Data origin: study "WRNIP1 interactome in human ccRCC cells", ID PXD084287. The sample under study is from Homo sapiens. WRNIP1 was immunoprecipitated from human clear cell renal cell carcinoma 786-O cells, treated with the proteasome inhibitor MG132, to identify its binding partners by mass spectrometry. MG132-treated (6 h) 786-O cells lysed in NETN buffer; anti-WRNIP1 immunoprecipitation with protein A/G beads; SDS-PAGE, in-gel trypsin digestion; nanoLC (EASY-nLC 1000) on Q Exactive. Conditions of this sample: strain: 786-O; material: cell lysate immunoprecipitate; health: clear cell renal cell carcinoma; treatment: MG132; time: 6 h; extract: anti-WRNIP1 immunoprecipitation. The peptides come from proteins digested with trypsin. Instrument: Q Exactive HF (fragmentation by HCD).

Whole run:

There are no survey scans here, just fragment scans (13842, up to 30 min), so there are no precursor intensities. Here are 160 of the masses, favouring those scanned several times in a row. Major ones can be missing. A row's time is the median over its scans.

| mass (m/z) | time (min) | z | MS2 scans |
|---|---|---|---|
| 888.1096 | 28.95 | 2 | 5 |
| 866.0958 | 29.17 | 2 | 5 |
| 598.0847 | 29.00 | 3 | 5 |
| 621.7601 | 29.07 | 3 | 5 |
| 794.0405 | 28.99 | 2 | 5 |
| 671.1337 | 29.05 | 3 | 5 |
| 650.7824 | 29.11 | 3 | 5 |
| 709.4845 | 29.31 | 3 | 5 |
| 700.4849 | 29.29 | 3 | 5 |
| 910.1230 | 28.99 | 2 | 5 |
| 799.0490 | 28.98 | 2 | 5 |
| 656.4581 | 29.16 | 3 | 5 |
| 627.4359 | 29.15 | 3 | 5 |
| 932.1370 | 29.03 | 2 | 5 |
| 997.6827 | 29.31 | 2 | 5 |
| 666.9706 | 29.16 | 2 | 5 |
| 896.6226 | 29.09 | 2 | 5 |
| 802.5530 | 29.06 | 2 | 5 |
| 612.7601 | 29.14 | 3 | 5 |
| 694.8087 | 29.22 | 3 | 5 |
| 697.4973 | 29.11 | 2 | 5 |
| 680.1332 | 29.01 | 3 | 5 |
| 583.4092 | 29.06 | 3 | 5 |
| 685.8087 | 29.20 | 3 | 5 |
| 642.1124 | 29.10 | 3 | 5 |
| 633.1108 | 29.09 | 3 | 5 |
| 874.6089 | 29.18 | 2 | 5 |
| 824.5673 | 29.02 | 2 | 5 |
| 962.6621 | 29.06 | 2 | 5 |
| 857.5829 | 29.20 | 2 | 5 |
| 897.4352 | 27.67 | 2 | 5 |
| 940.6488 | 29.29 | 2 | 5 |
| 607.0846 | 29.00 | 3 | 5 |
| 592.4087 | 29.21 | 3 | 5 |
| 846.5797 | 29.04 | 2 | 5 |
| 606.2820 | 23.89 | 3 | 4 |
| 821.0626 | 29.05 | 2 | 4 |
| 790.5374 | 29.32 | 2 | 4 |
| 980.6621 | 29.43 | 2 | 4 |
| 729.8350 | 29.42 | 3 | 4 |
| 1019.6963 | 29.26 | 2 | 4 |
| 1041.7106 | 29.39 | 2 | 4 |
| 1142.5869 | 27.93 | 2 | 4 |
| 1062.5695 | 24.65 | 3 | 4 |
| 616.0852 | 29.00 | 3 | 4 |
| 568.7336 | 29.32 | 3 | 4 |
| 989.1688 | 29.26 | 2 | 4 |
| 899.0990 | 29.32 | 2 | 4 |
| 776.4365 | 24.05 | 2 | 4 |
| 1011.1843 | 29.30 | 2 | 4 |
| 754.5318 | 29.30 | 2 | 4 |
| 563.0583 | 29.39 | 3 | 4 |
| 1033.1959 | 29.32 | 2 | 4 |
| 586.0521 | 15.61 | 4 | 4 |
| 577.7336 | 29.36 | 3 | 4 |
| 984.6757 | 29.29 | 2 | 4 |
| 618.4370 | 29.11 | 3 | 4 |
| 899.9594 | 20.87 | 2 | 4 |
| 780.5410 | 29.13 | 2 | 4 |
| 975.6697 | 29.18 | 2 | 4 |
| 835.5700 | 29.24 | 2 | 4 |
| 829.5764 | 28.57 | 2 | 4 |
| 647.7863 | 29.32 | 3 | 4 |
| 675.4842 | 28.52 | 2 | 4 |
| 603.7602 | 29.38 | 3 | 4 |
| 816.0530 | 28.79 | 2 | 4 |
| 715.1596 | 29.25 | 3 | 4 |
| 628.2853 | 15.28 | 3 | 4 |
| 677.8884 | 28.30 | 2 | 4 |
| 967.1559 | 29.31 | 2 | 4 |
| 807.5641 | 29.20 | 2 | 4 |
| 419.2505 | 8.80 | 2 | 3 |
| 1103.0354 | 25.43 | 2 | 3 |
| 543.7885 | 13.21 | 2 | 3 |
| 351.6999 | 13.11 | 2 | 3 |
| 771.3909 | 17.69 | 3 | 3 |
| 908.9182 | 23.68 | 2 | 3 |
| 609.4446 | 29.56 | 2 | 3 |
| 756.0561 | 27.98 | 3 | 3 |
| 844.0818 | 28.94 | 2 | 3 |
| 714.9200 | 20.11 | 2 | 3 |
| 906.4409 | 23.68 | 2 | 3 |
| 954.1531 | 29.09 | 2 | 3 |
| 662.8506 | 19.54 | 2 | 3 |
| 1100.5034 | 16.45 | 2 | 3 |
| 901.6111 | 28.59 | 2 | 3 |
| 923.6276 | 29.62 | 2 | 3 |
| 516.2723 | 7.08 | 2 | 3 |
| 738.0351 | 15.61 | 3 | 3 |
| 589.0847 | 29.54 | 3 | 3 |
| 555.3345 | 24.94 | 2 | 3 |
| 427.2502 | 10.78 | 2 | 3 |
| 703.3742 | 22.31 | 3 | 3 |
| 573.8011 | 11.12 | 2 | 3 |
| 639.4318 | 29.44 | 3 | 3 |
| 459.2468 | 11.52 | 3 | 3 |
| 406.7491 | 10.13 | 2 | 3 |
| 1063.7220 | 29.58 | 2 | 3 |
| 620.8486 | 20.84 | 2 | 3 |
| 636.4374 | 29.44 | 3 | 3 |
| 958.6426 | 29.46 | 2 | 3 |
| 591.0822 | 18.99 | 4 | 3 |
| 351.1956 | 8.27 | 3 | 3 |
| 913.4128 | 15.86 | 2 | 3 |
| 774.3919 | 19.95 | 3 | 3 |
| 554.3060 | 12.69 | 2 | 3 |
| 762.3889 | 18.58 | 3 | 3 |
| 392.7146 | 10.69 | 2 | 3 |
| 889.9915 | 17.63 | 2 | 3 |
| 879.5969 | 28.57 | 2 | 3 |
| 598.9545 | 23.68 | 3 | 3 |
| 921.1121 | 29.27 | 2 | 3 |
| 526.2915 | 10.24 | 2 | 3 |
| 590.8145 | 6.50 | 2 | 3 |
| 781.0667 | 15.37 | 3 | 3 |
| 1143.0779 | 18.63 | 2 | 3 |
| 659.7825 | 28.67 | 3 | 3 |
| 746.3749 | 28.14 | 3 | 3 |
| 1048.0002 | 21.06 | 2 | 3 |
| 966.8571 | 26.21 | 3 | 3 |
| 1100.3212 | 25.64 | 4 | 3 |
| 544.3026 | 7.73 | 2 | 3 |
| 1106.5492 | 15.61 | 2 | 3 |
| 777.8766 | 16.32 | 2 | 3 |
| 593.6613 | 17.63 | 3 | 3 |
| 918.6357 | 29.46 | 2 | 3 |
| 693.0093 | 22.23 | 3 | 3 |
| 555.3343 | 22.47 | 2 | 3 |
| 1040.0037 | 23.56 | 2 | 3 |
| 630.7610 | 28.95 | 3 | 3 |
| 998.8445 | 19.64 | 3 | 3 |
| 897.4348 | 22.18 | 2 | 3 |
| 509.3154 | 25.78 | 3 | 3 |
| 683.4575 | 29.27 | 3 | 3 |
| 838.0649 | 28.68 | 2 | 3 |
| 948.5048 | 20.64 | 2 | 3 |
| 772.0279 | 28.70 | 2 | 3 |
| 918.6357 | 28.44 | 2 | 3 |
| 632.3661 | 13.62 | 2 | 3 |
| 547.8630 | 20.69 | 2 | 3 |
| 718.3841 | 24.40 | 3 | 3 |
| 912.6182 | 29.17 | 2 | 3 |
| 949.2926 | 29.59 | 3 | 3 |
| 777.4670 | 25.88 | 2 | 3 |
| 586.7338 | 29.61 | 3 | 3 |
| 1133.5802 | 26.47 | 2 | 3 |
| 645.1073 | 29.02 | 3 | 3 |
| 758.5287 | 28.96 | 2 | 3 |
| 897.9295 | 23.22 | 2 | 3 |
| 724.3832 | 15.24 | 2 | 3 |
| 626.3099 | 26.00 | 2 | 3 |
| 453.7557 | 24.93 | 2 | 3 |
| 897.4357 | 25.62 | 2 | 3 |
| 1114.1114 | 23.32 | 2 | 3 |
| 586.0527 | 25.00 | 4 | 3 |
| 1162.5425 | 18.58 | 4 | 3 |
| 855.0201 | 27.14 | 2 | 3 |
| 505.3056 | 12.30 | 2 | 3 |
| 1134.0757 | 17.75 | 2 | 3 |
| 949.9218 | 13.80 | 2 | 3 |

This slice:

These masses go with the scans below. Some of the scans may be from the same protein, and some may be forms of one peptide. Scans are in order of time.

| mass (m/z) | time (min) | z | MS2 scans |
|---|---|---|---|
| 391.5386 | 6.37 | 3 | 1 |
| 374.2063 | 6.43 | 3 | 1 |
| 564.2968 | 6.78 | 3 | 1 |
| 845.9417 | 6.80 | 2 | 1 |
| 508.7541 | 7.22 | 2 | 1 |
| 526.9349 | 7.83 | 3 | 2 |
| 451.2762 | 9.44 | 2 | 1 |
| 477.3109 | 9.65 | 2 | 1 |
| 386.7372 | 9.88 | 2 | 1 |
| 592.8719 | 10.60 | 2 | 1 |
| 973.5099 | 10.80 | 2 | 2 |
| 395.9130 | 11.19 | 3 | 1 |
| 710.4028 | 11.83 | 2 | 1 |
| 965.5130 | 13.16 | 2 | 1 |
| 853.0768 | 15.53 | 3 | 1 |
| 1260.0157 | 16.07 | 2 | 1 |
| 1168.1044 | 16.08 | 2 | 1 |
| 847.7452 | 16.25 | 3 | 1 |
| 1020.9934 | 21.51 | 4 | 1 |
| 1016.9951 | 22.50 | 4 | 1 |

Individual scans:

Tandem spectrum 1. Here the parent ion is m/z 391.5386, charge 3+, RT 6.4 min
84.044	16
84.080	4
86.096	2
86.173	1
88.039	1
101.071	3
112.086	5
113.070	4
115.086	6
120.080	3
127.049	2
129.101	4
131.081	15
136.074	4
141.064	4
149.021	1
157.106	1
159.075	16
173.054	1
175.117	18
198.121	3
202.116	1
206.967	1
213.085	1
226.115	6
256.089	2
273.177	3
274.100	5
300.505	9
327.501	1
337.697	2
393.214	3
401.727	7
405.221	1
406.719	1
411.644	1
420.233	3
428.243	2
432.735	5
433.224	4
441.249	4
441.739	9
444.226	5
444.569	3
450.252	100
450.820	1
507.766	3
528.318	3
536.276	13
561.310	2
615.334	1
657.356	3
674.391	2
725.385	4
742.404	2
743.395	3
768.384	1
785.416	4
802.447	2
Candidate sequences:
* TGDPQETLRR, 99%
From: Nuclear mitotic apparatus protein 1 (NUMA1, Q14980)
Annotated peaks:
* 84.044 = imm. E-H2O
* 86.096 = imm. L/I
* 88.039 = imm. D
* 101.071 = imm. Q
* 112.086 = imm. R-NH3
* 131.081 = a_2
* 141.064 = b_2-H2O
* 157.106 = y_1-H2O
* 159.075 = b_2
* 173.054 = internal GD
* 175.117 = y_1
* 198.121 = internal PQ-CO
* 213.085 = internal DP
* 226.115 = internal PQ
* 256.089 = b_3-H2O
* 273.177 = y_4++
* 274.100 = b_3
* 300.505 = y_7+++
* 337.697 = y_5++
* 393.214 = y_6-NH3++
* 401.727 = y_6++
* 441.249 = y_7-H2O++
* 441.739 = y_7-NH3++
* 450.252 = y_7++
* 507.766 = y_8++
* 528.318 = y_4-NH3
* 536.276 = y_9++
* 657.356 = y_5-NH3
* 674.391 = y_5
* 725.385 = internal PQETLR
* 785.416 = y_6-NH3
* 802.447 = y_6

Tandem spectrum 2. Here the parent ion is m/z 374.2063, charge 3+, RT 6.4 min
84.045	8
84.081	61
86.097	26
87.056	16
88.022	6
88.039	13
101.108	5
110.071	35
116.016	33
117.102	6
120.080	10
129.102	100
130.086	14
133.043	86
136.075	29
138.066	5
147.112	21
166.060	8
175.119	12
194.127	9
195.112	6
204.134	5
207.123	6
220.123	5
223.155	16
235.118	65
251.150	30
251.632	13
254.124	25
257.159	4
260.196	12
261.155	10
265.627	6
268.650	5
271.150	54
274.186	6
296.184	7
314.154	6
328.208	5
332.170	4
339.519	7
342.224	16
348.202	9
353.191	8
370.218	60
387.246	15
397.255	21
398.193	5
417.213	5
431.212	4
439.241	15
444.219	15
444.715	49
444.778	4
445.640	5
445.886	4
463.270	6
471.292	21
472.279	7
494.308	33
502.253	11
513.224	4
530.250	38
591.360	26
Candidate sequences:
* NRVC[+57.0215]PPHLK, 99%
From: Nuclear mitotic apparatus protein 1 (NUMA1, Q14980)
Annotated peaks:
* 84.081 = imm. K-NH3
* 86.097 = imm. L/I
* 87.056 = a_1
* 101.108 = imm. K
* 110.071 = imm. H
* 129.102 = y_1-H2O
* 130.086 = y_1-NH3
* 133.043 = imm. C(cam)
* 147.112 = y_1
* 254.124 = b_2-NH3
* 260.196 = y_2
* 265.627 = b_4++
* 271.150 = b_2
* 296.184 = y_5++
* 314.154 = b_5++
* 332.170 = internal PPH
* 342.224 = a_3
* 348.202 = internal PHL
* 353.191 = b_3-NH3
* 370.218 = b_3
* 397.255 = y_3
* 431.212 = b_7++
* 494.308 = y_4
* 502.253 = a_4
* 513.224 = b_4-NH3
* 530.250 = b_4
* 591.360 = y_5

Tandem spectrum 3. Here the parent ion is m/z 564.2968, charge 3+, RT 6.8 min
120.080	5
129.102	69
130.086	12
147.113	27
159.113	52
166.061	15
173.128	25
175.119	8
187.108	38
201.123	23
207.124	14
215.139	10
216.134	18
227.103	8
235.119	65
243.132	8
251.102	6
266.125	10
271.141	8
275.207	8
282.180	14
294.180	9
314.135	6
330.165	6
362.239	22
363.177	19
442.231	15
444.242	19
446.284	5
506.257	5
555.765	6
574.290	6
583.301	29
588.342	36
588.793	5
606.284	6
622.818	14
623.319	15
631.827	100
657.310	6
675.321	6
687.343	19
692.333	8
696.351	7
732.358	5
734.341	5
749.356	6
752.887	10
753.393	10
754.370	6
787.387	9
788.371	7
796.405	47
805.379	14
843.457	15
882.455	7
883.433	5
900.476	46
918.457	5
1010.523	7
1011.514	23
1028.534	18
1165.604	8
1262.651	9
Candidate sequences:
* VSLEPHQGPGTPESKK, 99%
From: Nuclear mitotic apparatus protein 1 (NUMA1, Q14980)
Annotated peaks:
* 129.102 = y_1-H2O
* 130.086 = y_1-NH3
* 147.113 = y_1
* 159.113 = a_2
* 173.128 = internal SL-CO
* 187.108 = b_2
* 201.123 = internal SL
* 207.124 = internal PH-CO
* 215.139 = internal LE-CO
* 216.134 = internal SK
* 227.103 = internal EP
* 235.119 = internal PH
* 243.132 = internal LE
* 266.125 = internal HQ
* 275.207 = y_2
* 282.180 = b_3-H2O
* 314.135 = internal PES
* 330.165 = internal SLE
* 362.239 = y_3
* 363.177 = internal PHQ
* 442.231 = y_9-NH3++
* 506.257 = y_10-NH3++
* 574.290 = y_11-H2O++
* 583.301 = y_11++
* 622.818 = y_12-H2O++
* 623.319 = y_12-NH3++
* 631.827 = y_12++
* 687.343 = y_13-H2O++
* 696.351 = y_13++
* 752.887 = y_14++
* 753.393 = y_14++ isotope
* 796.405 = y_15++
* 843.457 = y_8
* 900.476 = y_9
* 1010.523 = y_10-H2O
* 1011.514 = y_10-NH3
* 1028.534 = y_10
* 1165.604 = y_11
* 1262.651 = y_12

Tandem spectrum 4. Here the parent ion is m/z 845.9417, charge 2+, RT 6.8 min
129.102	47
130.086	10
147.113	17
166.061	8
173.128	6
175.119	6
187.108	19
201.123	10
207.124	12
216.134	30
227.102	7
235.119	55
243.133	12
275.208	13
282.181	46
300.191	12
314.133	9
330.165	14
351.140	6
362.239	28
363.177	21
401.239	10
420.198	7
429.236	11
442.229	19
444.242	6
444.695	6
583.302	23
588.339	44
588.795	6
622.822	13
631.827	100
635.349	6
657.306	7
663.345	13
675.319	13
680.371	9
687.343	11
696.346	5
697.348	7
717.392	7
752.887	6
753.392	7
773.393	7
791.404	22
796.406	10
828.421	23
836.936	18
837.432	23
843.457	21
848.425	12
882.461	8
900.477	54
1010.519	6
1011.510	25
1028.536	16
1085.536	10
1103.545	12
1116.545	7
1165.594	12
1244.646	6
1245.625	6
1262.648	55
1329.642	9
The same neutral mass as scan 3, at another charge and at about the same time. Shared peaks include scan 3's y_10, y_11, y_11++, y_12, y_12++, y_13++, y_14++ and y_15++.
Candidate sequences:
* VSLEPHQGPGTPESKK, 99%
From: Nuclear mitotic apparatus protein 1 (NUMA1, Q14980)
Annotated peaks:
* 129.102 = y_1-H2O
* 130.086 = y_1-NH3
* 147.113 = y_1
* 173.128 = internal SL-CO
* 187.108 = b_2
* 201.123 = internal SL
* 207.124 = internal PH-CO
* 216.134 = internal SK
* 227.102 = internal EP
* 235.119 = internal PH
* 243.133 = internal LE
* 275.208 = y_2
* 282.181 = b_3-H2O
* 300.191 = b_3
* 314.133 = internal PES
* 330.165 = internal SLE
* 362.239 = y_3
* 363.177 = internal PHQ
* 401.239 = a_4
* 420.198 = internal PHQG
* 429.236 = b_4
* 442.229 = y_9-NH3++
* 583.302 = y_11++
* 588.339 = y_5
* 622.822 = y_12-H2O++
* 631.827 = y_12++
* 635.349 = a_6
* 663.345 = b_6
* 687.343 = y_13-H2O++
* 696.346 = y_13++
* 752.887 = y_14++
* 753.392 = y_14++ isotope
* 773.393 = b_7-H2O
* 791.404 = b_7
* 796.406 = y_15++
* 836.936 = parent-H2O++
* 837.432 = parent-NH3++
* 843.457 = y_8
* 848.425 = b_8
* 882.461 = y_9-H2O
* 900.477 = y_9
* 1010.519 = y_10-H2O
* 1011.510 = y_10-NH3
* 1028.536 = y_10
* 1085.536 = b_11-H2O
* 1103.545 = b_11
* 1165.594 = y_11
* 1244.646 = y_12-H2O
* 1245.625 = y_12-NH3
* 1262.648 = y_12
* 1329.642 = b_13

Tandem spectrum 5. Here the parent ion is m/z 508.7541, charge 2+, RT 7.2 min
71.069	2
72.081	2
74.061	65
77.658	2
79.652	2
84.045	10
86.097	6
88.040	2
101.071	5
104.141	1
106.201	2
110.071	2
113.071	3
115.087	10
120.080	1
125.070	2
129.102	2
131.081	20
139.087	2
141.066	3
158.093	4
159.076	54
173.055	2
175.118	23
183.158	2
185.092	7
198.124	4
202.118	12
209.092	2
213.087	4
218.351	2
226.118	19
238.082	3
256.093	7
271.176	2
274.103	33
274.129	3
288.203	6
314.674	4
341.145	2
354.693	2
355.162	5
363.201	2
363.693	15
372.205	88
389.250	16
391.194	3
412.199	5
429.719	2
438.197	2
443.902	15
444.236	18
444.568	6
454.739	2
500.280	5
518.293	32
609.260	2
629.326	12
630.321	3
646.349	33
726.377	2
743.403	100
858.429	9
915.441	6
Compared with scan 1, the neutral mass is about 156.10 Da lighter. The peaks in common include that scan's b_2, b_3 and y_1. Shifted by that mass, divided by the ion's charge: scan 1's y_5 to 518.293 (y_4 here), y_6 to 646.349 (y_5 here), y_7++ to 372.205 (y_6++ here), y_8++ to 429.719 (y_7++ here).
Candidate sequences:
* TGDPQETLR, 99%
From: Nuclear mitotic apparatus protein 1 (NUMA1, Q14980)
Annotated peaks:
* 74.061 = a_1
* 84.045 = imm. E-H2O
* 86.097 = imm. L/I
* 88.040 = imm. D
* 101.071 = imm. Q
* 131.081 = a_2
* 141.066 = b_2-H2O
* 158.093 = y_1-NH3
* 159.076 = b_2
* 173.055 = internal GD
* 175.118 = y_1
* 185.092 = internal DP-CO
* 198.124 = internal PQ-CO
* 213.087 = internal DP
* 226.118 = internal PQ
* 256.093 = b_3-H2O
* 271.176 = y_2-NH3
* 274.103 = b_3
* 288.203 = y_2
* 314.674 = y_5-H2O++
* 341.145 = internal DPQ
* 355.162 = internal PQE
* 363.201 = y_6-H2O++
* 363.693 = y_6-NH3++
* 372.205 = y_6++
* 389.250 = y_3
* 429.719 = y_7++
* 500.280 = y_4-H2O
* 518.293 = y_4
* 629.326 = y_5-NH3
* 646.349 = y_5
* 726.377 = y_6-NH3
* 743.403 = y_6
* 858.429 = y_7

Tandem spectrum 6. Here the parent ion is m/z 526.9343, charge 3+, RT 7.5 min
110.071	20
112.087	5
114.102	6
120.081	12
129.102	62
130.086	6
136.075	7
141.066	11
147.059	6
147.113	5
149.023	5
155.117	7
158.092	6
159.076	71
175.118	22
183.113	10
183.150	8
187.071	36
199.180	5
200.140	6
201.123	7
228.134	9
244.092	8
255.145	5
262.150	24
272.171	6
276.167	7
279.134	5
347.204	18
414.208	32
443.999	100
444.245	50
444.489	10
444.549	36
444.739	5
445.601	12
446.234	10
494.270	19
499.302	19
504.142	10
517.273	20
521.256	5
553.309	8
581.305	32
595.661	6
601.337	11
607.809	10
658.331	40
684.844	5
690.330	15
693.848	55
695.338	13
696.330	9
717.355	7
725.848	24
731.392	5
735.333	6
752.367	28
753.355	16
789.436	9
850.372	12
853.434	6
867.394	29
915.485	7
Candidate sequences:
* KATSC[+71.0371]FPRPM[+15.9949]TPR, 35%
From: Nuclear mitotic apparatus protein 1 (NUMA1, Q14980), if the peptide is right
Annotated peaks:
* 112.087 = imm. R-NH3
* 120.081 = imm. F
* 158.092 = y_1-NH3
* 175.118 = y_1
* 183.113 = b_2-NH3
* 200.140 = b_2
* 255.145 = y_2-NH3
* 272.171 = y_2
* 521.256 = parent-NH3+++
* 553.309 = y_5-CH4SO
* 658.331 = y_11-CH4SO++
* 690.330 = y_11++
* 693.848 = y_12-CH4SO++
* 725.848 = y_12++
* 853.434 = y_7-NH3

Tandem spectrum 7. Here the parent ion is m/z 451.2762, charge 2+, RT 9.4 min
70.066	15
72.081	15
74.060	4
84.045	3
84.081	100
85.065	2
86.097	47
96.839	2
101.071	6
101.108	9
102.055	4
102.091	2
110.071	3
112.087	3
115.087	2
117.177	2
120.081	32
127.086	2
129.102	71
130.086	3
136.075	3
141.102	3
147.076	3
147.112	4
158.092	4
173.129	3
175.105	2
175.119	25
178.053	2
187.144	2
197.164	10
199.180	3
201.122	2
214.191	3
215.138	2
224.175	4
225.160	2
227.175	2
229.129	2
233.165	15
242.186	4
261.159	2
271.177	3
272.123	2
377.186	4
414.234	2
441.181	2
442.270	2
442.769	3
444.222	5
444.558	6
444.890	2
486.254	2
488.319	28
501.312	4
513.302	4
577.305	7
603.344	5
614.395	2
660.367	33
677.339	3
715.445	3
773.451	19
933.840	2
Candidate sequences:
* KLGN[+0.9840]SLLR, 99%
From: Nuclear mitotic apparatus protein 1 (NUMA1, Q14980)
Annotated peaks:
* 84.081 = imm. K-NH3
* 86.097 = imm. L/I
* 101.108 = a_1
* 112.087 = imm. R-NH3
* 158.092 = y_1-NH3
* 175.119 = y_1
* 214.191 = a_2
* 224.175 = b_2-H2O
* 225.160 = b_2-NH3
* 242.186 = b_2
* 271.177 = y_2-NH3
* 414.234 = b_4
* 442.270 = parent-H2O++
* 488.319 = y_4
* 603.344 = y_5
* 660.367 = y_6
* 773.451 = y_7

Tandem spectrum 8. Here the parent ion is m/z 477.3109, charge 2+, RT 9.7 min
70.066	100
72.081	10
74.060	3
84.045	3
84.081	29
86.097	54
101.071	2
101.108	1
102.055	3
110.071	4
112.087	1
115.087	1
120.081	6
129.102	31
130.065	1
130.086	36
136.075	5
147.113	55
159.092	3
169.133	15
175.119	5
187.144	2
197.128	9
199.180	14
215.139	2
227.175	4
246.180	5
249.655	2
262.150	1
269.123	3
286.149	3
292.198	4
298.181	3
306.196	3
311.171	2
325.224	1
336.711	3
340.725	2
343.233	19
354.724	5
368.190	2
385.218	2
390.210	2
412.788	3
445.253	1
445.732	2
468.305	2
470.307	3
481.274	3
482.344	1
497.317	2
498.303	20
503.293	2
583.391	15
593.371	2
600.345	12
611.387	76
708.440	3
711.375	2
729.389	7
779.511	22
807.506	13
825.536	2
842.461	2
Candidate sequences:
* ERVLIPVK, 99%
From: KH domain-containing, RNA-binding, signal transduction-associated protein 1 (KHDRBS1, Q07666) (or a close relative)
Annotated peaks:
* 70.066 = imm. P
* 72.081 = imm. V
* 84.045 = imm. E-H2O
* 84.081 = imm. K-NH3
* 86.097 = imm. L/I
* 101.108 = imm. K
* 102.055 = a_1
* 112.087 = imm. R-NH3
* 129.102 = y_1-H2O
* 130.086 = y_1-NH3
* 147.113 = y_1
* 169.133 = internal PV-CO
* 197.128 = internal PV
* 199.180 = internal LI-CO
* 227.175 = internal LI
* 246.180 = y_2
* 249.655 = b_4++
* 269.123 = b_2-NH3
* 286.149 = b_2
* 306.196 = b_5++
* 325.224 = y_3-H2O
* 343.233 = y_3
* 354.724 = b_6++
* 368.190 = b_3-NH3
* 385.218 = b_3
* 412.788 = y_7++
* 468.305 = parent-H2O++
* 470.307 = a_4
* 481.274 = b_4-NH3
* 482.344 = internal RVLI
* 498.303 = b_4
* 583.391 = a_5
* 593.371 = b_5-H2O
* 611.387 = b_5
* 708.440 = b_6
* 779.511 = a_7
* 807.506 = b_7

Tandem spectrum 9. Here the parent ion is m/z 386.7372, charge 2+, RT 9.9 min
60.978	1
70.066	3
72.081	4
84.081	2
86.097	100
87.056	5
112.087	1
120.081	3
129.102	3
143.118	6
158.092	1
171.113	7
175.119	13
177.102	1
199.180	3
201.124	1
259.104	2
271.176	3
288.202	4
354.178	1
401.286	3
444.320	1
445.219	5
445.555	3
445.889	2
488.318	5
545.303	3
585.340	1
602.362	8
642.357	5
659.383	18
Candidate sequences:
* LGNSLLR, 99%
From: Nuclear mitotic apparatus protein 1 (NUMA1, Q14980)
Annotated peaks:
* 86.097 = imm. L/I
* 87.056 = imm. N
* 112.087 = imm. R-NH3
* 143.118 = a_2
* 158.092 = y_1-NH3
* 171.113 = b_2
* 175.119 = y_1
* 201.124 = internal SL
* 259.104 = internal GNS
* 271.176 = y_2-NH3
* 288.202 = y_2
* 354.178 = b_4-H2O
* 401.286 = y_3
* 488.318 = y_4
* 585.340 = y_5-NH3
* 602.362 = y_5
* 642.357 = y_6-NH3
* 659.383 = y_6

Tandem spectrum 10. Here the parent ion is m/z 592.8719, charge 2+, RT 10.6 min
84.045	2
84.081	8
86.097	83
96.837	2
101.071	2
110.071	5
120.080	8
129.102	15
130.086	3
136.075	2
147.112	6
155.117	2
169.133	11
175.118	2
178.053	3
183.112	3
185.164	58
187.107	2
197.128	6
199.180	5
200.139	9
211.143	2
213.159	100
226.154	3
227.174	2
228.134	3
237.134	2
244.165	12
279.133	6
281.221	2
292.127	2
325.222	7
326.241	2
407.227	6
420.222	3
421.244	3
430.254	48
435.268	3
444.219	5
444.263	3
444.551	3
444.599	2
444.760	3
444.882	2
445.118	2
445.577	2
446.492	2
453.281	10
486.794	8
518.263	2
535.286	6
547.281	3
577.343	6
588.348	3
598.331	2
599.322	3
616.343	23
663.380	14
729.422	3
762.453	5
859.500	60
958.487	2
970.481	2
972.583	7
Candidate sequences:
* VLIPVKQYPK, 99%
From: KH domain-containing, RNA-binding, signal transduction-associated protein 1 (KHDRBS1, Q07666) (or a close relative)
Annotated peaks:
* 84.045 = imm. Q-NH3
* 84.081 = imm. K-NH3
* 86.097 = imm. L/I
* 101.071 = imm. Q
* 129.102 = y_1-H2O
* 130.086 = y_1-NH3
* 136.075 = imm. Y
* 147.112 = y_1
* 169.133 = internal PV-CO
* 185.164 = a_2
* 197.128 = internal PV
* 199.180 = internal LI-CO
* 211.143 = internal IP
* 213.159 = b_2
* 226.154 = y_2-H2O
* 227.174 = internal LI
* 244.165 = y_2
* 292.127 = internal QY
* 325.222 = internal PVK
* 326.241 = b_3
* 407.227 = y_3
* 420.222 = internal KQY
* 430.254 = y_7++
* 453.281 = internal PVKQ
* 486.794 = y_8++
* 518.263 = y_4-NH3
* 535.286 = y_4
* 616.343 = internal PVKQY
* 663.380 = y_5
* 762.453 = y_6
* 859.500 = y_7
* 972.583 = y_8

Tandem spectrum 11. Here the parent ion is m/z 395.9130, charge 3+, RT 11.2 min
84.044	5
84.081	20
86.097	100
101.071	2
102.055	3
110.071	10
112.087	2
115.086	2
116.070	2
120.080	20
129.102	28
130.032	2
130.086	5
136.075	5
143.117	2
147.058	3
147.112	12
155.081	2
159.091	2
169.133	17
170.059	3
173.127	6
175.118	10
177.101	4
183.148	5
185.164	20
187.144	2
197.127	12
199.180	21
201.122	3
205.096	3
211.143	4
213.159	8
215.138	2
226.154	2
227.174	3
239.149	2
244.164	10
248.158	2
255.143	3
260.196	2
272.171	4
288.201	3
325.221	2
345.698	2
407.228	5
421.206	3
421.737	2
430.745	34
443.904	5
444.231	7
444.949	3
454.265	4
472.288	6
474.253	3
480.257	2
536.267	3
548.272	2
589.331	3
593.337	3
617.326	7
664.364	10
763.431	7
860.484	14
Relative to scan 10, the neutral mass is about 0.99 Da heavier. Shared peaks include that scan's b_2, y_1, y_2 and y_3. Moved by the same mass, divided by the ion's charge: scan 10's y_4 to 536.267, y_5 to 664.364, y_6 to 763.431, y_7 to 860.484, y_7++ to 430.745.
Candidate sequences:
* VLIPVKQ[+0.9840]YPK, 99%
From: KH domain-containing, RNA-binding, signal transduction-associated protein 1 (KHDRBS1, Q07666) (or a close relative)
Annotated peaks:
* 84.081 = imm. K-NH3
* 86.097 = imm. L/I
* 129.102 = y_1-H2O
* 130.086 = y_1-NH3
* 136.075 = imm. Y
* 147.112 = y_1
* 169.133 = internal PV-CO
* 183.148 = internal IP-CO
* 185.164 = a_2
* 197.127 = internal PV
* 199.180 = internal LI-CO
* 211.143 = internal IP
* 213.159 = b_2
* 226.154 = y_2-H2O
* 227.174 = internal LI
* 244.164 = y_2
* 325.221 = internal PVK
* 407.228 = y_3
* 421.206 = internal KQ[+0.9840]Y
* 430.745 = y_7++
* 454.265 = internal PVKQ[+0.9840]
* 536.267 = y_4
* 617.326 = internal PVKQ[+0.9840]Y
* 664.364 = y_5
* 763.431 = y_6
* 860.484 = y_7

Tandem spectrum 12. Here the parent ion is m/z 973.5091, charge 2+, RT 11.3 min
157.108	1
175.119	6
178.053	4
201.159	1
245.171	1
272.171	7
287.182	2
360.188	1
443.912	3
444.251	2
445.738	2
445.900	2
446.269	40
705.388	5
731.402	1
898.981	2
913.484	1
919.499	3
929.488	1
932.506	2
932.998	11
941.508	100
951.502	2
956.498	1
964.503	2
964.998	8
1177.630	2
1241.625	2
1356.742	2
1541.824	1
Candidate sequences:
* RASM[+15.9949]QPIQIAEGTGITTR, 60%
From: Nuclear mitotic apparatus protein 1 (NUMA1, Q14980), if the peptide is right
Annotated peaks:
* 157.108 = y_1-H2O
* 175.119 = y_1
* 287.182 = a_3
* 360.188 = y_3-NH3
* 705.388 = y_7
* 941.508 = parent-CH4SO++
* 964.503 = parent-H2O++
* 964.998 = parent-NH3++
* 1177.630 = b_11-CH4SO
* 1241.625 = b_11
* 1356.742 = y_13

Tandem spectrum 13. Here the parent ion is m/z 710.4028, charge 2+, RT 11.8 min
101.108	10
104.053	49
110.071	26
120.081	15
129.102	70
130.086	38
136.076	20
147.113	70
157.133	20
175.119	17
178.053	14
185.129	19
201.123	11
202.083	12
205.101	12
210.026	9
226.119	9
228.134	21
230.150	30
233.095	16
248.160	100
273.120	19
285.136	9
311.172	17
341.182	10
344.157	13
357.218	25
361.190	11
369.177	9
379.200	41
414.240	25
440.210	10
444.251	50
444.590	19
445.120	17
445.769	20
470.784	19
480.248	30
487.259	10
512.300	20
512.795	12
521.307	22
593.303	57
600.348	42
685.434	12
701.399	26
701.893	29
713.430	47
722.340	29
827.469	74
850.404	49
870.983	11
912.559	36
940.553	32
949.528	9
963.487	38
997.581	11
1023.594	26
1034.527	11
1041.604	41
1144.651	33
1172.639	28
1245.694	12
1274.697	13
Candidate sequences:
* RTTQIINITMTK, 99%
From: Nuclear mitotic apparatus protein 1 (NUMA1, Q14980)
Annotated peaks:
* 101.108 = imm. K
* 104.053 = imm. M
* 129.102 = y_1-H2O
* 130.086 = y_1-NH3
* 147.113 = y_1
* 205.101 = internal TM-CO
* 228.134 = internal IN
* 230.150 = y_2-H2O
* 233.095 = internal TM
* 248.160 = y_2
* 357.218 = b_6++
* 361.190 = y_3-H2O
* 379.200 = y_3
* 414.240 = b_7++
* 470.784 = b_8++
* 480.248 = y_4
* 487.259 = b_4
* 512.300 = b_9-H2O++
* 512.795 = b_9-NH3++
* 521.307 = b_9++
* 600.348 = b_5
* 685.434 = a_6
* 701.399 = parent-H2O++
* 701.893 = parent-NH3++
* 713.430 = b_6
* 827.469 = b_7
* 912.559 = a_8
* 940.553 = b_8
* 1023.594 = b_9-H2O
* 1041.604 = b_9
* 1144.651 = a_10
* 1172.639 = b_10
* 1245.694 = y_11-H2O
Probable co-eluting peptide: LASNALQEPSSFR [z=2] - y_1 175.119, b_2 185.129, y_5 593.303, y_6 722.340, y_7 850.404, y_8 963.487, y_9 1034.527

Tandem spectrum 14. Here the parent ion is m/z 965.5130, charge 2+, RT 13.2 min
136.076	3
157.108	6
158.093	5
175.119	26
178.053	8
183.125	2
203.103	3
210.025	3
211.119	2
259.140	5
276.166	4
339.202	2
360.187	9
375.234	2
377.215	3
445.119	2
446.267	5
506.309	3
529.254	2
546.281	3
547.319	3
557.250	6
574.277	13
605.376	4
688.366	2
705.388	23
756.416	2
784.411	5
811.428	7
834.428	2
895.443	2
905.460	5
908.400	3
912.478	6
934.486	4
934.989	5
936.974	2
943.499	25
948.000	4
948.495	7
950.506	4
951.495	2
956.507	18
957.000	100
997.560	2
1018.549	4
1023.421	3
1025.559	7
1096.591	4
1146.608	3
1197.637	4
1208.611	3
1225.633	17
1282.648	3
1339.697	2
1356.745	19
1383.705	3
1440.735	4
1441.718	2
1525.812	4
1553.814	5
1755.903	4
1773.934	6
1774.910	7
Candidate sequences:
* RASMQPIQIAEGTGITTR, 99%
From: Nuclear mitotic apparatus protein 1 (NUMA1, Q14980)
Annotated peaks:
* 157.108 = y_1-H2O
* 158.093 = y_1-NH3
* 175.119 = y_1
* 203.103 = internal TT
* 211.119 = b_2-NH3
* 259.140 = y_2-NH3
* 276.166 = y_2
* 339.202 = internal QPI
* 360.187 = y_3-NH3
* 377.215 = y_3
* 546.281 = a_5
* 547.319 = y_5
* 557.250 = b_5-NH3
* 574.277 = b_5
* 688.366 = y_7-NH3
* 705.388 = y_7
* 756.416 = a_7
* 784.411 = b_7
* 834.428 = y_8
* 895.443 = b_8-NH3
* 905.460 = y_9
* 912.478 = b_8
* 956.507 = parent-H2O++
* 957.000 = parent-NH3++
* 997.560 = a_9
* 1018.549 = y_10
* 1025.559 = b_9
* 1096.591 = b_10
* 1146.608 = y_11
* 1197.637 = a_11
* 1208.611 = b_11-NH3
* 1225.633 = b_11
* 1282.648 = b_12
* 1356.745 = y_13
* 1383.705 = b_13
* 1440.735 = b_14
* 1525.812 = a_15
* 1553.814 = b_15
* 1755.903 = b_17
* 1773.934 = y_17

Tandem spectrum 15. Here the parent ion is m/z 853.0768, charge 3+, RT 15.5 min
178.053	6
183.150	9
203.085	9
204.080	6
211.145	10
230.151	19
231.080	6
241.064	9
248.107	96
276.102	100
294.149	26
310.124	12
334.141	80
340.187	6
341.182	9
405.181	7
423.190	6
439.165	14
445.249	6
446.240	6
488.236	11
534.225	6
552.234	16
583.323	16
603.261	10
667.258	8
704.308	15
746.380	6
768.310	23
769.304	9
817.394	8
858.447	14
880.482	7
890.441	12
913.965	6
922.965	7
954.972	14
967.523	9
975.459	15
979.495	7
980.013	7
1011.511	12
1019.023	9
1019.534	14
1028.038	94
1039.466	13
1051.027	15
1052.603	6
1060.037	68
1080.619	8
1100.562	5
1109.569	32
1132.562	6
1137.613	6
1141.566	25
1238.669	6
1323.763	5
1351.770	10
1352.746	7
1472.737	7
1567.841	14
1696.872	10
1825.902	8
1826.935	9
Candidate sequences:
* TC[+71.0371]YPLESRPSLSLGTITDEEM[+15.9949]K, 75%
From: Nuclear mitotic apparatus protein 1 (NUMA1, Q14980), if the peptide is right
Annotated peaks:
* 183.150 = internal PL-CO
* 211.145 = internal PL
* 230.151 = y_2-CH4SO
* 248.107 = a_2
* 276.102 = b_2
* 294.149 = y_2
* 340.187 = internal PLE
* 405.181 = y_3-H2O
* 423.190 = y_3
* 439.165 = b_3
* 488.236 = y_4-CH4SO
* 534.225 = y_4-H2O
* 552.234 = y_4
* 583.323 = internal PLESR
* 603.261 = y_5-CH4SO
* 667.258 = y_5
* 704.308 = y_6-CH4SO
* 768.310 = y_6
* 817.394 = y_7-CH4SO
* 858.447 = y_16-CH4SO++
* 890.441 = y_16++
* 922.965 = y_17-CH4SO++
* 954.972 = y_17++
* 975.459 = y_9-CH4SO
* 1011.511 = y_18++
* 1028.038 = y_19-CH4SO++
* 1039.466 = y_9
* 1051.027 = y_19-H2O++
* 1060.037 = y_19++
* 1109.569 = y_20-CH4SO++
* 1141.566 = y_20++

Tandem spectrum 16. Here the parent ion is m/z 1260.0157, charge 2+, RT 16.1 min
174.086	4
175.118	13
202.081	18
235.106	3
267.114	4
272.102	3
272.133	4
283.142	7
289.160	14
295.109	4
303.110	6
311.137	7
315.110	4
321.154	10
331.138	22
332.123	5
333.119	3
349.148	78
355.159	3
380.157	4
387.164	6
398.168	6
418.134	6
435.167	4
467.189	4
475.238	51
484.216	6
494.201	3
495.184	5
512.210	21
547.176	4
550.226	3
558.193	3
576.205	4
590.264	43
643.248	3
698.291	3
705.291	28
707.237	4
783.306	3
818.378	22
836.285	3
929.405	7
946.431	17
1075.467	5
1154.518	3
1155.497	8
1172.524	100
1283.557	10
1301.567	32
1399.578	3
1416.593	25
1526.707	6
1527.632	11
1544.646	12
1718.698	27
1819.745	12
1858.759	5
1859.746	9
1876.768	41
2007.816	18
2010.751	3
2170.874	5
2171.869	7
Candidate sequences:
* NSFYMGTC[+71.0371]QDEPEQLDDWNR, 90%
From: Nuclear mitotic apparatus protein 1 (NUMA1, Q14980)
Annotated peaks:
* 174.086 = a_2
* 175.118 = y_1
* 202.081 = b_2
* 235.106 = internal SF
* 267.114 = internal YM-CO
* 272.133 = y_2-NH3
* 283.142 = internal FY-CO
* 289.160 = y_2
* 295.109 = internal YM
* 303.110 = internal C[+71.0371]Q
* 311.137 = internal FY
* 315.110 = internal GTC[+71.0371]-H2O
* 321.154 = a_3
* 331.138 = b_3-H2O
* 332.123 = b_3-NH3
* 333.119 = internal GTC[+71.0371]
* 349.148 = b_3
* 355.159 = internal PEQ
* 380.157 = internal SFY-H2O
* 398.168 = internal SFY
* 418.134 = internal C[+71.0371]QD
* 475.238 = y_3
* 484.216 = a_4
* 494.201 = b_4-H2O
* 495.184 = b_4-NH3
* 512.210 = b_4
* 547.176 = internal C[+71.0371]QDE
* 590.264 = y_4
* 643.248 = b_5
* 698.291 = internal PEQLDD
* 705.291 = y_5
* 783.306 = b_7-H2O
* 818.378 = y_6
* 929.405 = y_7-NH3
* 946.431 = y_7
* 1075.467 = y_8
* 1154.518 = y_9-H2O
* 1155.497 = y_9-NH3
* 1172.524 = y_9
* 1283.557 = y_10-H2O
* 1301.567 = y_10
* 1399.578 = y_11-NH3
* 1416.593 = y_11
* 1527.632 = y_12-NH3
* 1544.646 = y_12
* 1718.698 = y_13
* 1819.745 = y_14
* 1858.759 = y_15-H2O
* 1859.746 = y_15-NH3
* 1876.768 = y_15
* 2007.816 = y_16
* 2170.874 = y_17
* 2171.869 = y_17 isotope

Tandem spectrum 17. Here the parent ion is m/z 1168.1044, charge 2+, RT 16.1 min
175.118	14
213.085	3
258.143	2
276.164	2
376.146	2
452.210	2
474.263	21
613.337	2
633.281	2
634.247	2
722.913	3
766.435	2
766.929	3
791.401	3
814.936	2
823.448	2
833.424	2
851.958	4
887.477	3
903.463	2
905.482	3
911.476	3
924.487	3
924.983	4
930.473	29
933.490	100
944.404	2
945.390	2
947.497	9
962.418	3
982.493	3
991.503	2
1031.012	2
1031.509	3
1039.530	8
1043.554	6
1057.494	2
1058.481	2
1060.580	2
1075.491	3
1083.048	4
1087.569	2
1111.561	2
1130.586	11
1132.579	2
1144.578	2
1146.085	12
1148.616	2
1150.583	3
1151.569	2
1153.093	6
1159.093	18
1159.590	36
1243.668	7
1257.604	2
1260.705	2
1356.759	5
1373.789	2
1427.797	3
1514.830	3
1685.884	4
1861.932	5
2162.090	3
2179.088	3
Candidate sequences:
* LGSPDYGNSALLSLPGYRPTTR, 99%
From: Nuclear mitotic apparatus protein 1 (NUMA1, Q14980)
Annotated peaks:
* 175.118 = y_1
* 213.085 = internal PD
* 258.143 = b_3
* 276.164 = y_2
* 376.146 = internal PDY
* 452.210 = b_5-H2O
* 474.263 = y_4
* 613.337 = y_5-NH3
* 633.281 = b_6
* 722.913 = y_13++
* 766.435 = y_14++
* 814.936 = y_15-NH3++
* 823.448 = y_15++
* 833.424 = y_7-NH3
* 851.958 = y_16++
* 924.487 = y_17-H2O++
* 924.983 = y_17-NH3++
* 930.473 = y_8-NH3
* 933.490 = y_17++
* 944.404 = b_10-H2O
* 945.390 = b_10-NH3
* 947.497 = y_8
* 962.418 = b_10
* 982.493 = y_18-NH3++
* 1031.012 = y_19-NH3++
* 1031.509 = y_19-NH3++ isotope
* 1039.530 = y_19++
* 1043.554 = y_9-NH3
* 1057.494 = b_11-H2O
* 1058.481 = b_11-NH3
* 1060.580 = y_9
* 1075.491 = b_11
* 1083.048 = y_20++
* 1111.561 = y_21++
* 1130.586 = y_10-NH3
* 1159.093 = parent-H2O++
* 1159.590 = parent-NH3++
* 1243.668 = y_11-NH3
* 1257.604 = b_13-H2O
* 1260.705 = y_11
* 1356.759 = y_12-NH3
* 1373.789 = y_12
* 1427.797 = y_13-NH3
* 1514.830 = y_14-NH3
* 1685.884 = y_16-NH3
* 1861.932 = b_18

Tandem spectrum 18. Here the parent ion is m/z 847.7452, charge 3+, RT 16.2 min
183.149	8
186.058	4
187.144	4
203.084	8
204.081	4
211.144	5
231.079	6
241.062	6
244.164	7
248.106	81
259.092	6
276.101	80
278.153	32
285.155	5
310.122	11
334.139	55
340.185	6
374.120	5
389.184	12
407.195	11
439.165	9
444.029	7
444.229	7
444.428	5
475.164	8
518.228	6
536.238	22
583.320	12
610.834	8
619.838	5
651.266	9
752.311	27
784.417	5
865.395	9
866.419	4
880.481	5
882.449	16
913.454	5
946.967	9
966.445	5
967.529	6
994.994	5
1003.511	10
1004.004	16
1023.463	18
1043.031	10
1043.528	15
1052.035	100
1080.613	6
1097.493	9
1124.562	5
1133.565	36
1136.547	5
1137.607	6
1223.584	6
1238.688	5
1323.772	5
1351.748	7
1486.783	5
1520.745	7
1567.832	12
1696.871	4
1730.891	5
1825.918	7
Candidate sequences:
* TC[+71.0371]YPLESRPSLSLGTITDEEMK, 75%
From: Nuclear mitotic apparatus protein 1 (NUMA1, Q14980), if the peptide is right
Annotated peaks:
* 183.149 = internal PL-CO
* 211.144 = internal PL
* 248.106 = a_2
* 259.092 = internal EE
* 276.101 = b_2
* 278.153 = y_2
* 340.185 = internal PLE
* 374.120 = internal DEE
* 389.184 = y_3-H2O
* 407.195 = y_3
* 439.165 = b_3
* 475.164 = internal TDEE
* 518.228 = y_4-H2O
* 536.238 = y_4
* 583.320 = internal PLESR
* 651.266 = y_5
* 752.311 = y_6
* 865.395 = y_7
* 882.449 = y_16++
* 946.967 = y_17++
* 966.445 = y_8
* 1023.463 = y_9
* 1043.031 = y_19-H2O++
* 1043.528 = y_19-NH3++
* 1052.035 = y_19++
* 1124.562 = y_20-H2O++
* 1133.565 = y_20++
* 1136.547 = y_10
* 1223.584 = y_11
* 1520.745 = y_14

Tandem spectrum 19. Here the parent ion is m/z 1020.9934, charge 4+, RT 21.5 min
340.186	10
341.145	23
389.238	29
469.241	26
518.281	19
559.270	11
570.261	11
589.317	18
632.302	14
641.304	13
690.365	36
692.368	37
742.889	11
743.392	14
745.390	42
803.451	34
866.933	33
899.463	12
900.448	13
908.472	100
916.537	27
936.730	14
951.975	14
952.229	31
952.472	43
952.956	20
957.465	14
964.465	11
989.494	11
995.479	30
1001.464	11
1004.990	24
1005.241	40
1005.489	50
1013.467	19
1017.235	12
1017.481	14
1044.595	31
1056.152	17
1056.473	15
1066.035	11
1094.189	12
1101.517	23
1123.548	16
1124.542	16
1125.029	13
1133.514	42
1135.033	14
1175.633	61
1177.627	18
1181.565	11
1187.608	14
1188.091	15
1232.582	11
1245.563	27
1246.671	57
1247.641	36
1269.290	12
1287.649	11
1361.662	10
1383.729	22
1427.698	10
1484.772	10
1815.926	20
Candidate sequences:
* M[+15.9949]EPENKYLPELM[+15.9949]AEKDSLDPSFTHAMQLLTAEIEK, 99%
From: KH domain-containing, RNA-binding, signal transduction-associated protein 1 (KHDRBS1, Q07666)
Annotated peaks:
* 340.186 = internal LPE
* 341.145 = internal PEN
* 389.238 = y_3
* 469.241 = internal PENK
* 518.281 = y_4
* 589.317 = y_5
* 632.302 = internal PENKY
* 641.304 = internal PSFTHA
* 690.365 = y_6
* 692.368 = y_12++
* 742.889 = y_13++
* 743.392 = y_13++ isotope
* 745.390 = internal PENKYL
* 803.451 = y_7
* 899.463 = y_16-H2O++
* 908.472 = y_16++
* 916.537 = y_8
* 951.975 = y_33++++
* 952.229 = y_33++++ isotope
* 952.472 = y_33++++ 2nd isotope
* 957.465 = y_17-NH3++
* 1004.990 = parent-CH4SO++++
* 1005.241 = parent-CH4SO++++ isotope
* 1005.489 = parent-CH4SO++++ 2nd isotope
* 1044.595 = y_9
* 1066.035 = y_19++
* 1123.548 = y_20++
* 1133.514 = b_19++
* 1175.633 = y_10
* 1187.608 = y_21++
* 1246.671 = y_11
* 1269.290 = b_33+++
* 1287.649 = y_23++
* 1383.729 = y_12
* 1484.772 = y_13
* 1815.926 = y_16

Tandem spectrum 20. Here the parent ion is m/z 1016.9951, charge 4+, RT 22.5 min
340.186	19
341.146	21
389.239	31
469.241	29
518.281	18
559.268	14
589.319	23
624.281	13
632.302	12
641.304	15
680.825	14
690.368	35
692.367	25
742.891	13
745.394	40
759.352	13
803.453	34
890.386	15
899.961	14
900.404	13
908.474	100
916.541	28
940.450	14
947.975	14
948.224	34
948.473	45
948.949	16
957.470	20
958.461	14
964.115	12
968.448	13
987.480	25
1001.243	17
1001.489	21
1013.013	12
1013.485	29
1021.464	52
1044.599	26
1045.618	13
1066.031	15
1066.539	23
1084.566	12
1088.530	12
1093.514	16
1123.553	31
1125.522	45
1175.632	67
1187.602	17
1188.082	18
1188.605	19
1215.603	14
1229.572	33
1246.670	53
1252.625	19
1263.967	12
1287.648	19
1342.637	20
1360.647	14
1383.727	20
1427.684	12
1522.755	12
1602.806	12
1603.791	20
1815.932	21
Against scan 19, this peptide measures about 15.99 Da lighter. Recurring here: that scan's y_12++, y_13++, y_16, y_16++, y_19++, y_20++, y_21++ and y_23++. Moved by the same mass, divided by the ion's charge: that scan's b_19++ to 1125.522, y_33++++ to 947.975.
Candidate sequences:
* M[+15.9949]EPENKYLPELMAEKDSLDPSFTHAMQLLTAEIEK, 99%
From: KH domain-containing, RNA-binding, signal transduction-associated protein 1 (KHDRBS1, Q07666)
Annotated peaks:
* 340.186 = internal LPE
* 341.146 = internal PEN
* 389.239 = y_3
* 469.241 = internal PENK
* 518.281 = y_4
* 589.319 = y_5
* 624.281 = b_10++
* 632.302 = internal PENKY
* 641.304 = internal PSFTHA
* 680.825 = b_11++
* 690.368 = y_6
* 692.367 = y_12++
* 742.891 = y_13++
* 803.453 = y_7
* 899.961 = y_16-NH3++
* 908.474 = y_16++
* 916.541 = y_8
* 947.975 = y_33++++
* 948.224 = y_33++++ isotope
* 948.473 = y_33++++ 2nd isotope
* 957.470 = y_17-NH3++
* 964.115 = b_25+++
* 1021.464 = b_8
* 1044.599 = y_9
* 1066.031 = y_19++
* 1066.539 = y_19++ isotope
* 1123.553 = y_20++
* 1125.522 = b_19++
* 1175.632 = y_10
* 1187.602 = y_21++
* 1246.670 = y_11
* 1287.648 = y_23++
* 1342.637 = b_11-H2O
* 1360.647 = b_11
* 1383.727 = y_12
* 1427.684 = b_12-CH4SO
* 1522.755 = y_27++
* 1815.932 = y_16

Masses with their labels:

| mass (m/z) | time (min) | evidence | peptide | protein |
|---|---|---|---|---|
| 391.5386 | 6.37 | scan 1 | TGDPQETLRR | NUMA1 |
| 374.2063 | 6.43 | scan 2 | NRVC[+57.0215]PPHLK | NUMA1 |
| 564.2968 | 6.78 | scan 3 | VSLEPHQGPGTPESKK | NUMA1 |
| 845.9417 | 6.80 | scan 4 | VSLEPHQGPGTPESKK | NUMA1 |
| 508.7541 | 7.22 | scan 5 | TGDPQETLR | NUMA1 |
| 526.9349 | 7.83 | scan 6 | KATSC[+71.0371]FPRPM[+15.9949]TPR (only a guess) | NUMA1, if the peptide is right |
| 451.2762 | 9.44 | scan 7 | KLGN[+0.9840]SLLR | NUMA1 |
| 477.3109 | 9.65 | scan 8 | ERVLIPVK | KHDRBS1 (or a close relative) |
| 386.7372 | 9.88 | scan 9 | LGNSLLR | NUMA1 |
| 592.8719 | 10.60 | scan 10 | VLIPVKQYPK | KHDRBS1 (or a close relative) |
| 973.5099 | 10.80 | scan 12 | RASM[+15.9949]QPIQIAEGTGITTR (uncertain) | NUMA1, if the peptide is right |
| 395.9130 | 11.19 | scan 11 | VLIPVKQ[+0.9840]YPK | KHDRBS1 (or a close relative) |
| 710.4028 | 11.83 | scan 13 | RTTQIINITMTK | NUMA1 |
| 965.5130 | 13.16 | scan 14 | RASMQPIQIAEGTGITTR | NUMA1 |
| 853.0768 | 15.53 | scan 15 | TC[+71.0371]YPLESRPSLSLGTITDEEM[+15.9949]K (uncertain) | NUMA1, if the peptide is right |
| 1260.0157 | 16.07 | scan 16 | NSFYMGTC[+71.0371]QDEPEQLDDWNR | NUMA1 |
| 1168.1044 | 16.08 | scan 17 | LGSPDYGNSALLSLPGYRPTTR | NUMA1 |
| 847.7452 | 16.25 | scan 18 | TC[+71.0371]YPLESRPSLSLGTITDEEMK (uncertain) | NUMA1, if the peptide is right |
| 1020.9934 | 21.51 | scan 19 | M[+15.9949]EPENKYLPELM[+15.9949]AEKDSLDPSFTHAMQLLTAEIEK | KHDRBS1 |
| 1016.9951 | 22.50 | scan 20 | M[+15.9949]EPENKYLPELMAEKDSLDPSFTHAMQLLTAEIEK | KHDRBS1 |

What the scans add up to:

- Scans 1, 2, 3, 4, 5, 7, 9, 13, 14, 16 and 17: 10 peptides of Nuclear mitotic apparatus protein 1 (NUMA1, Q14980). These scans cover residues 1810-1821, 1860-1881, 1900-1919, 1927-1935, 1958-1984, 1990-2005 and 2058-2065 of its 2115 residues. Scans 6, 12, 15 and 18 may belong here too.
- Scans 8, 10, 11, 19 and 20: 3 peptides of KH domain-containing, RNA-binding, signal transduction-associated protein 1 (KHDRBS1, Q07666). These scans cover residues 97-131 and 158-169 of its 443 residues. 2 of the peptides could also come from a close relative.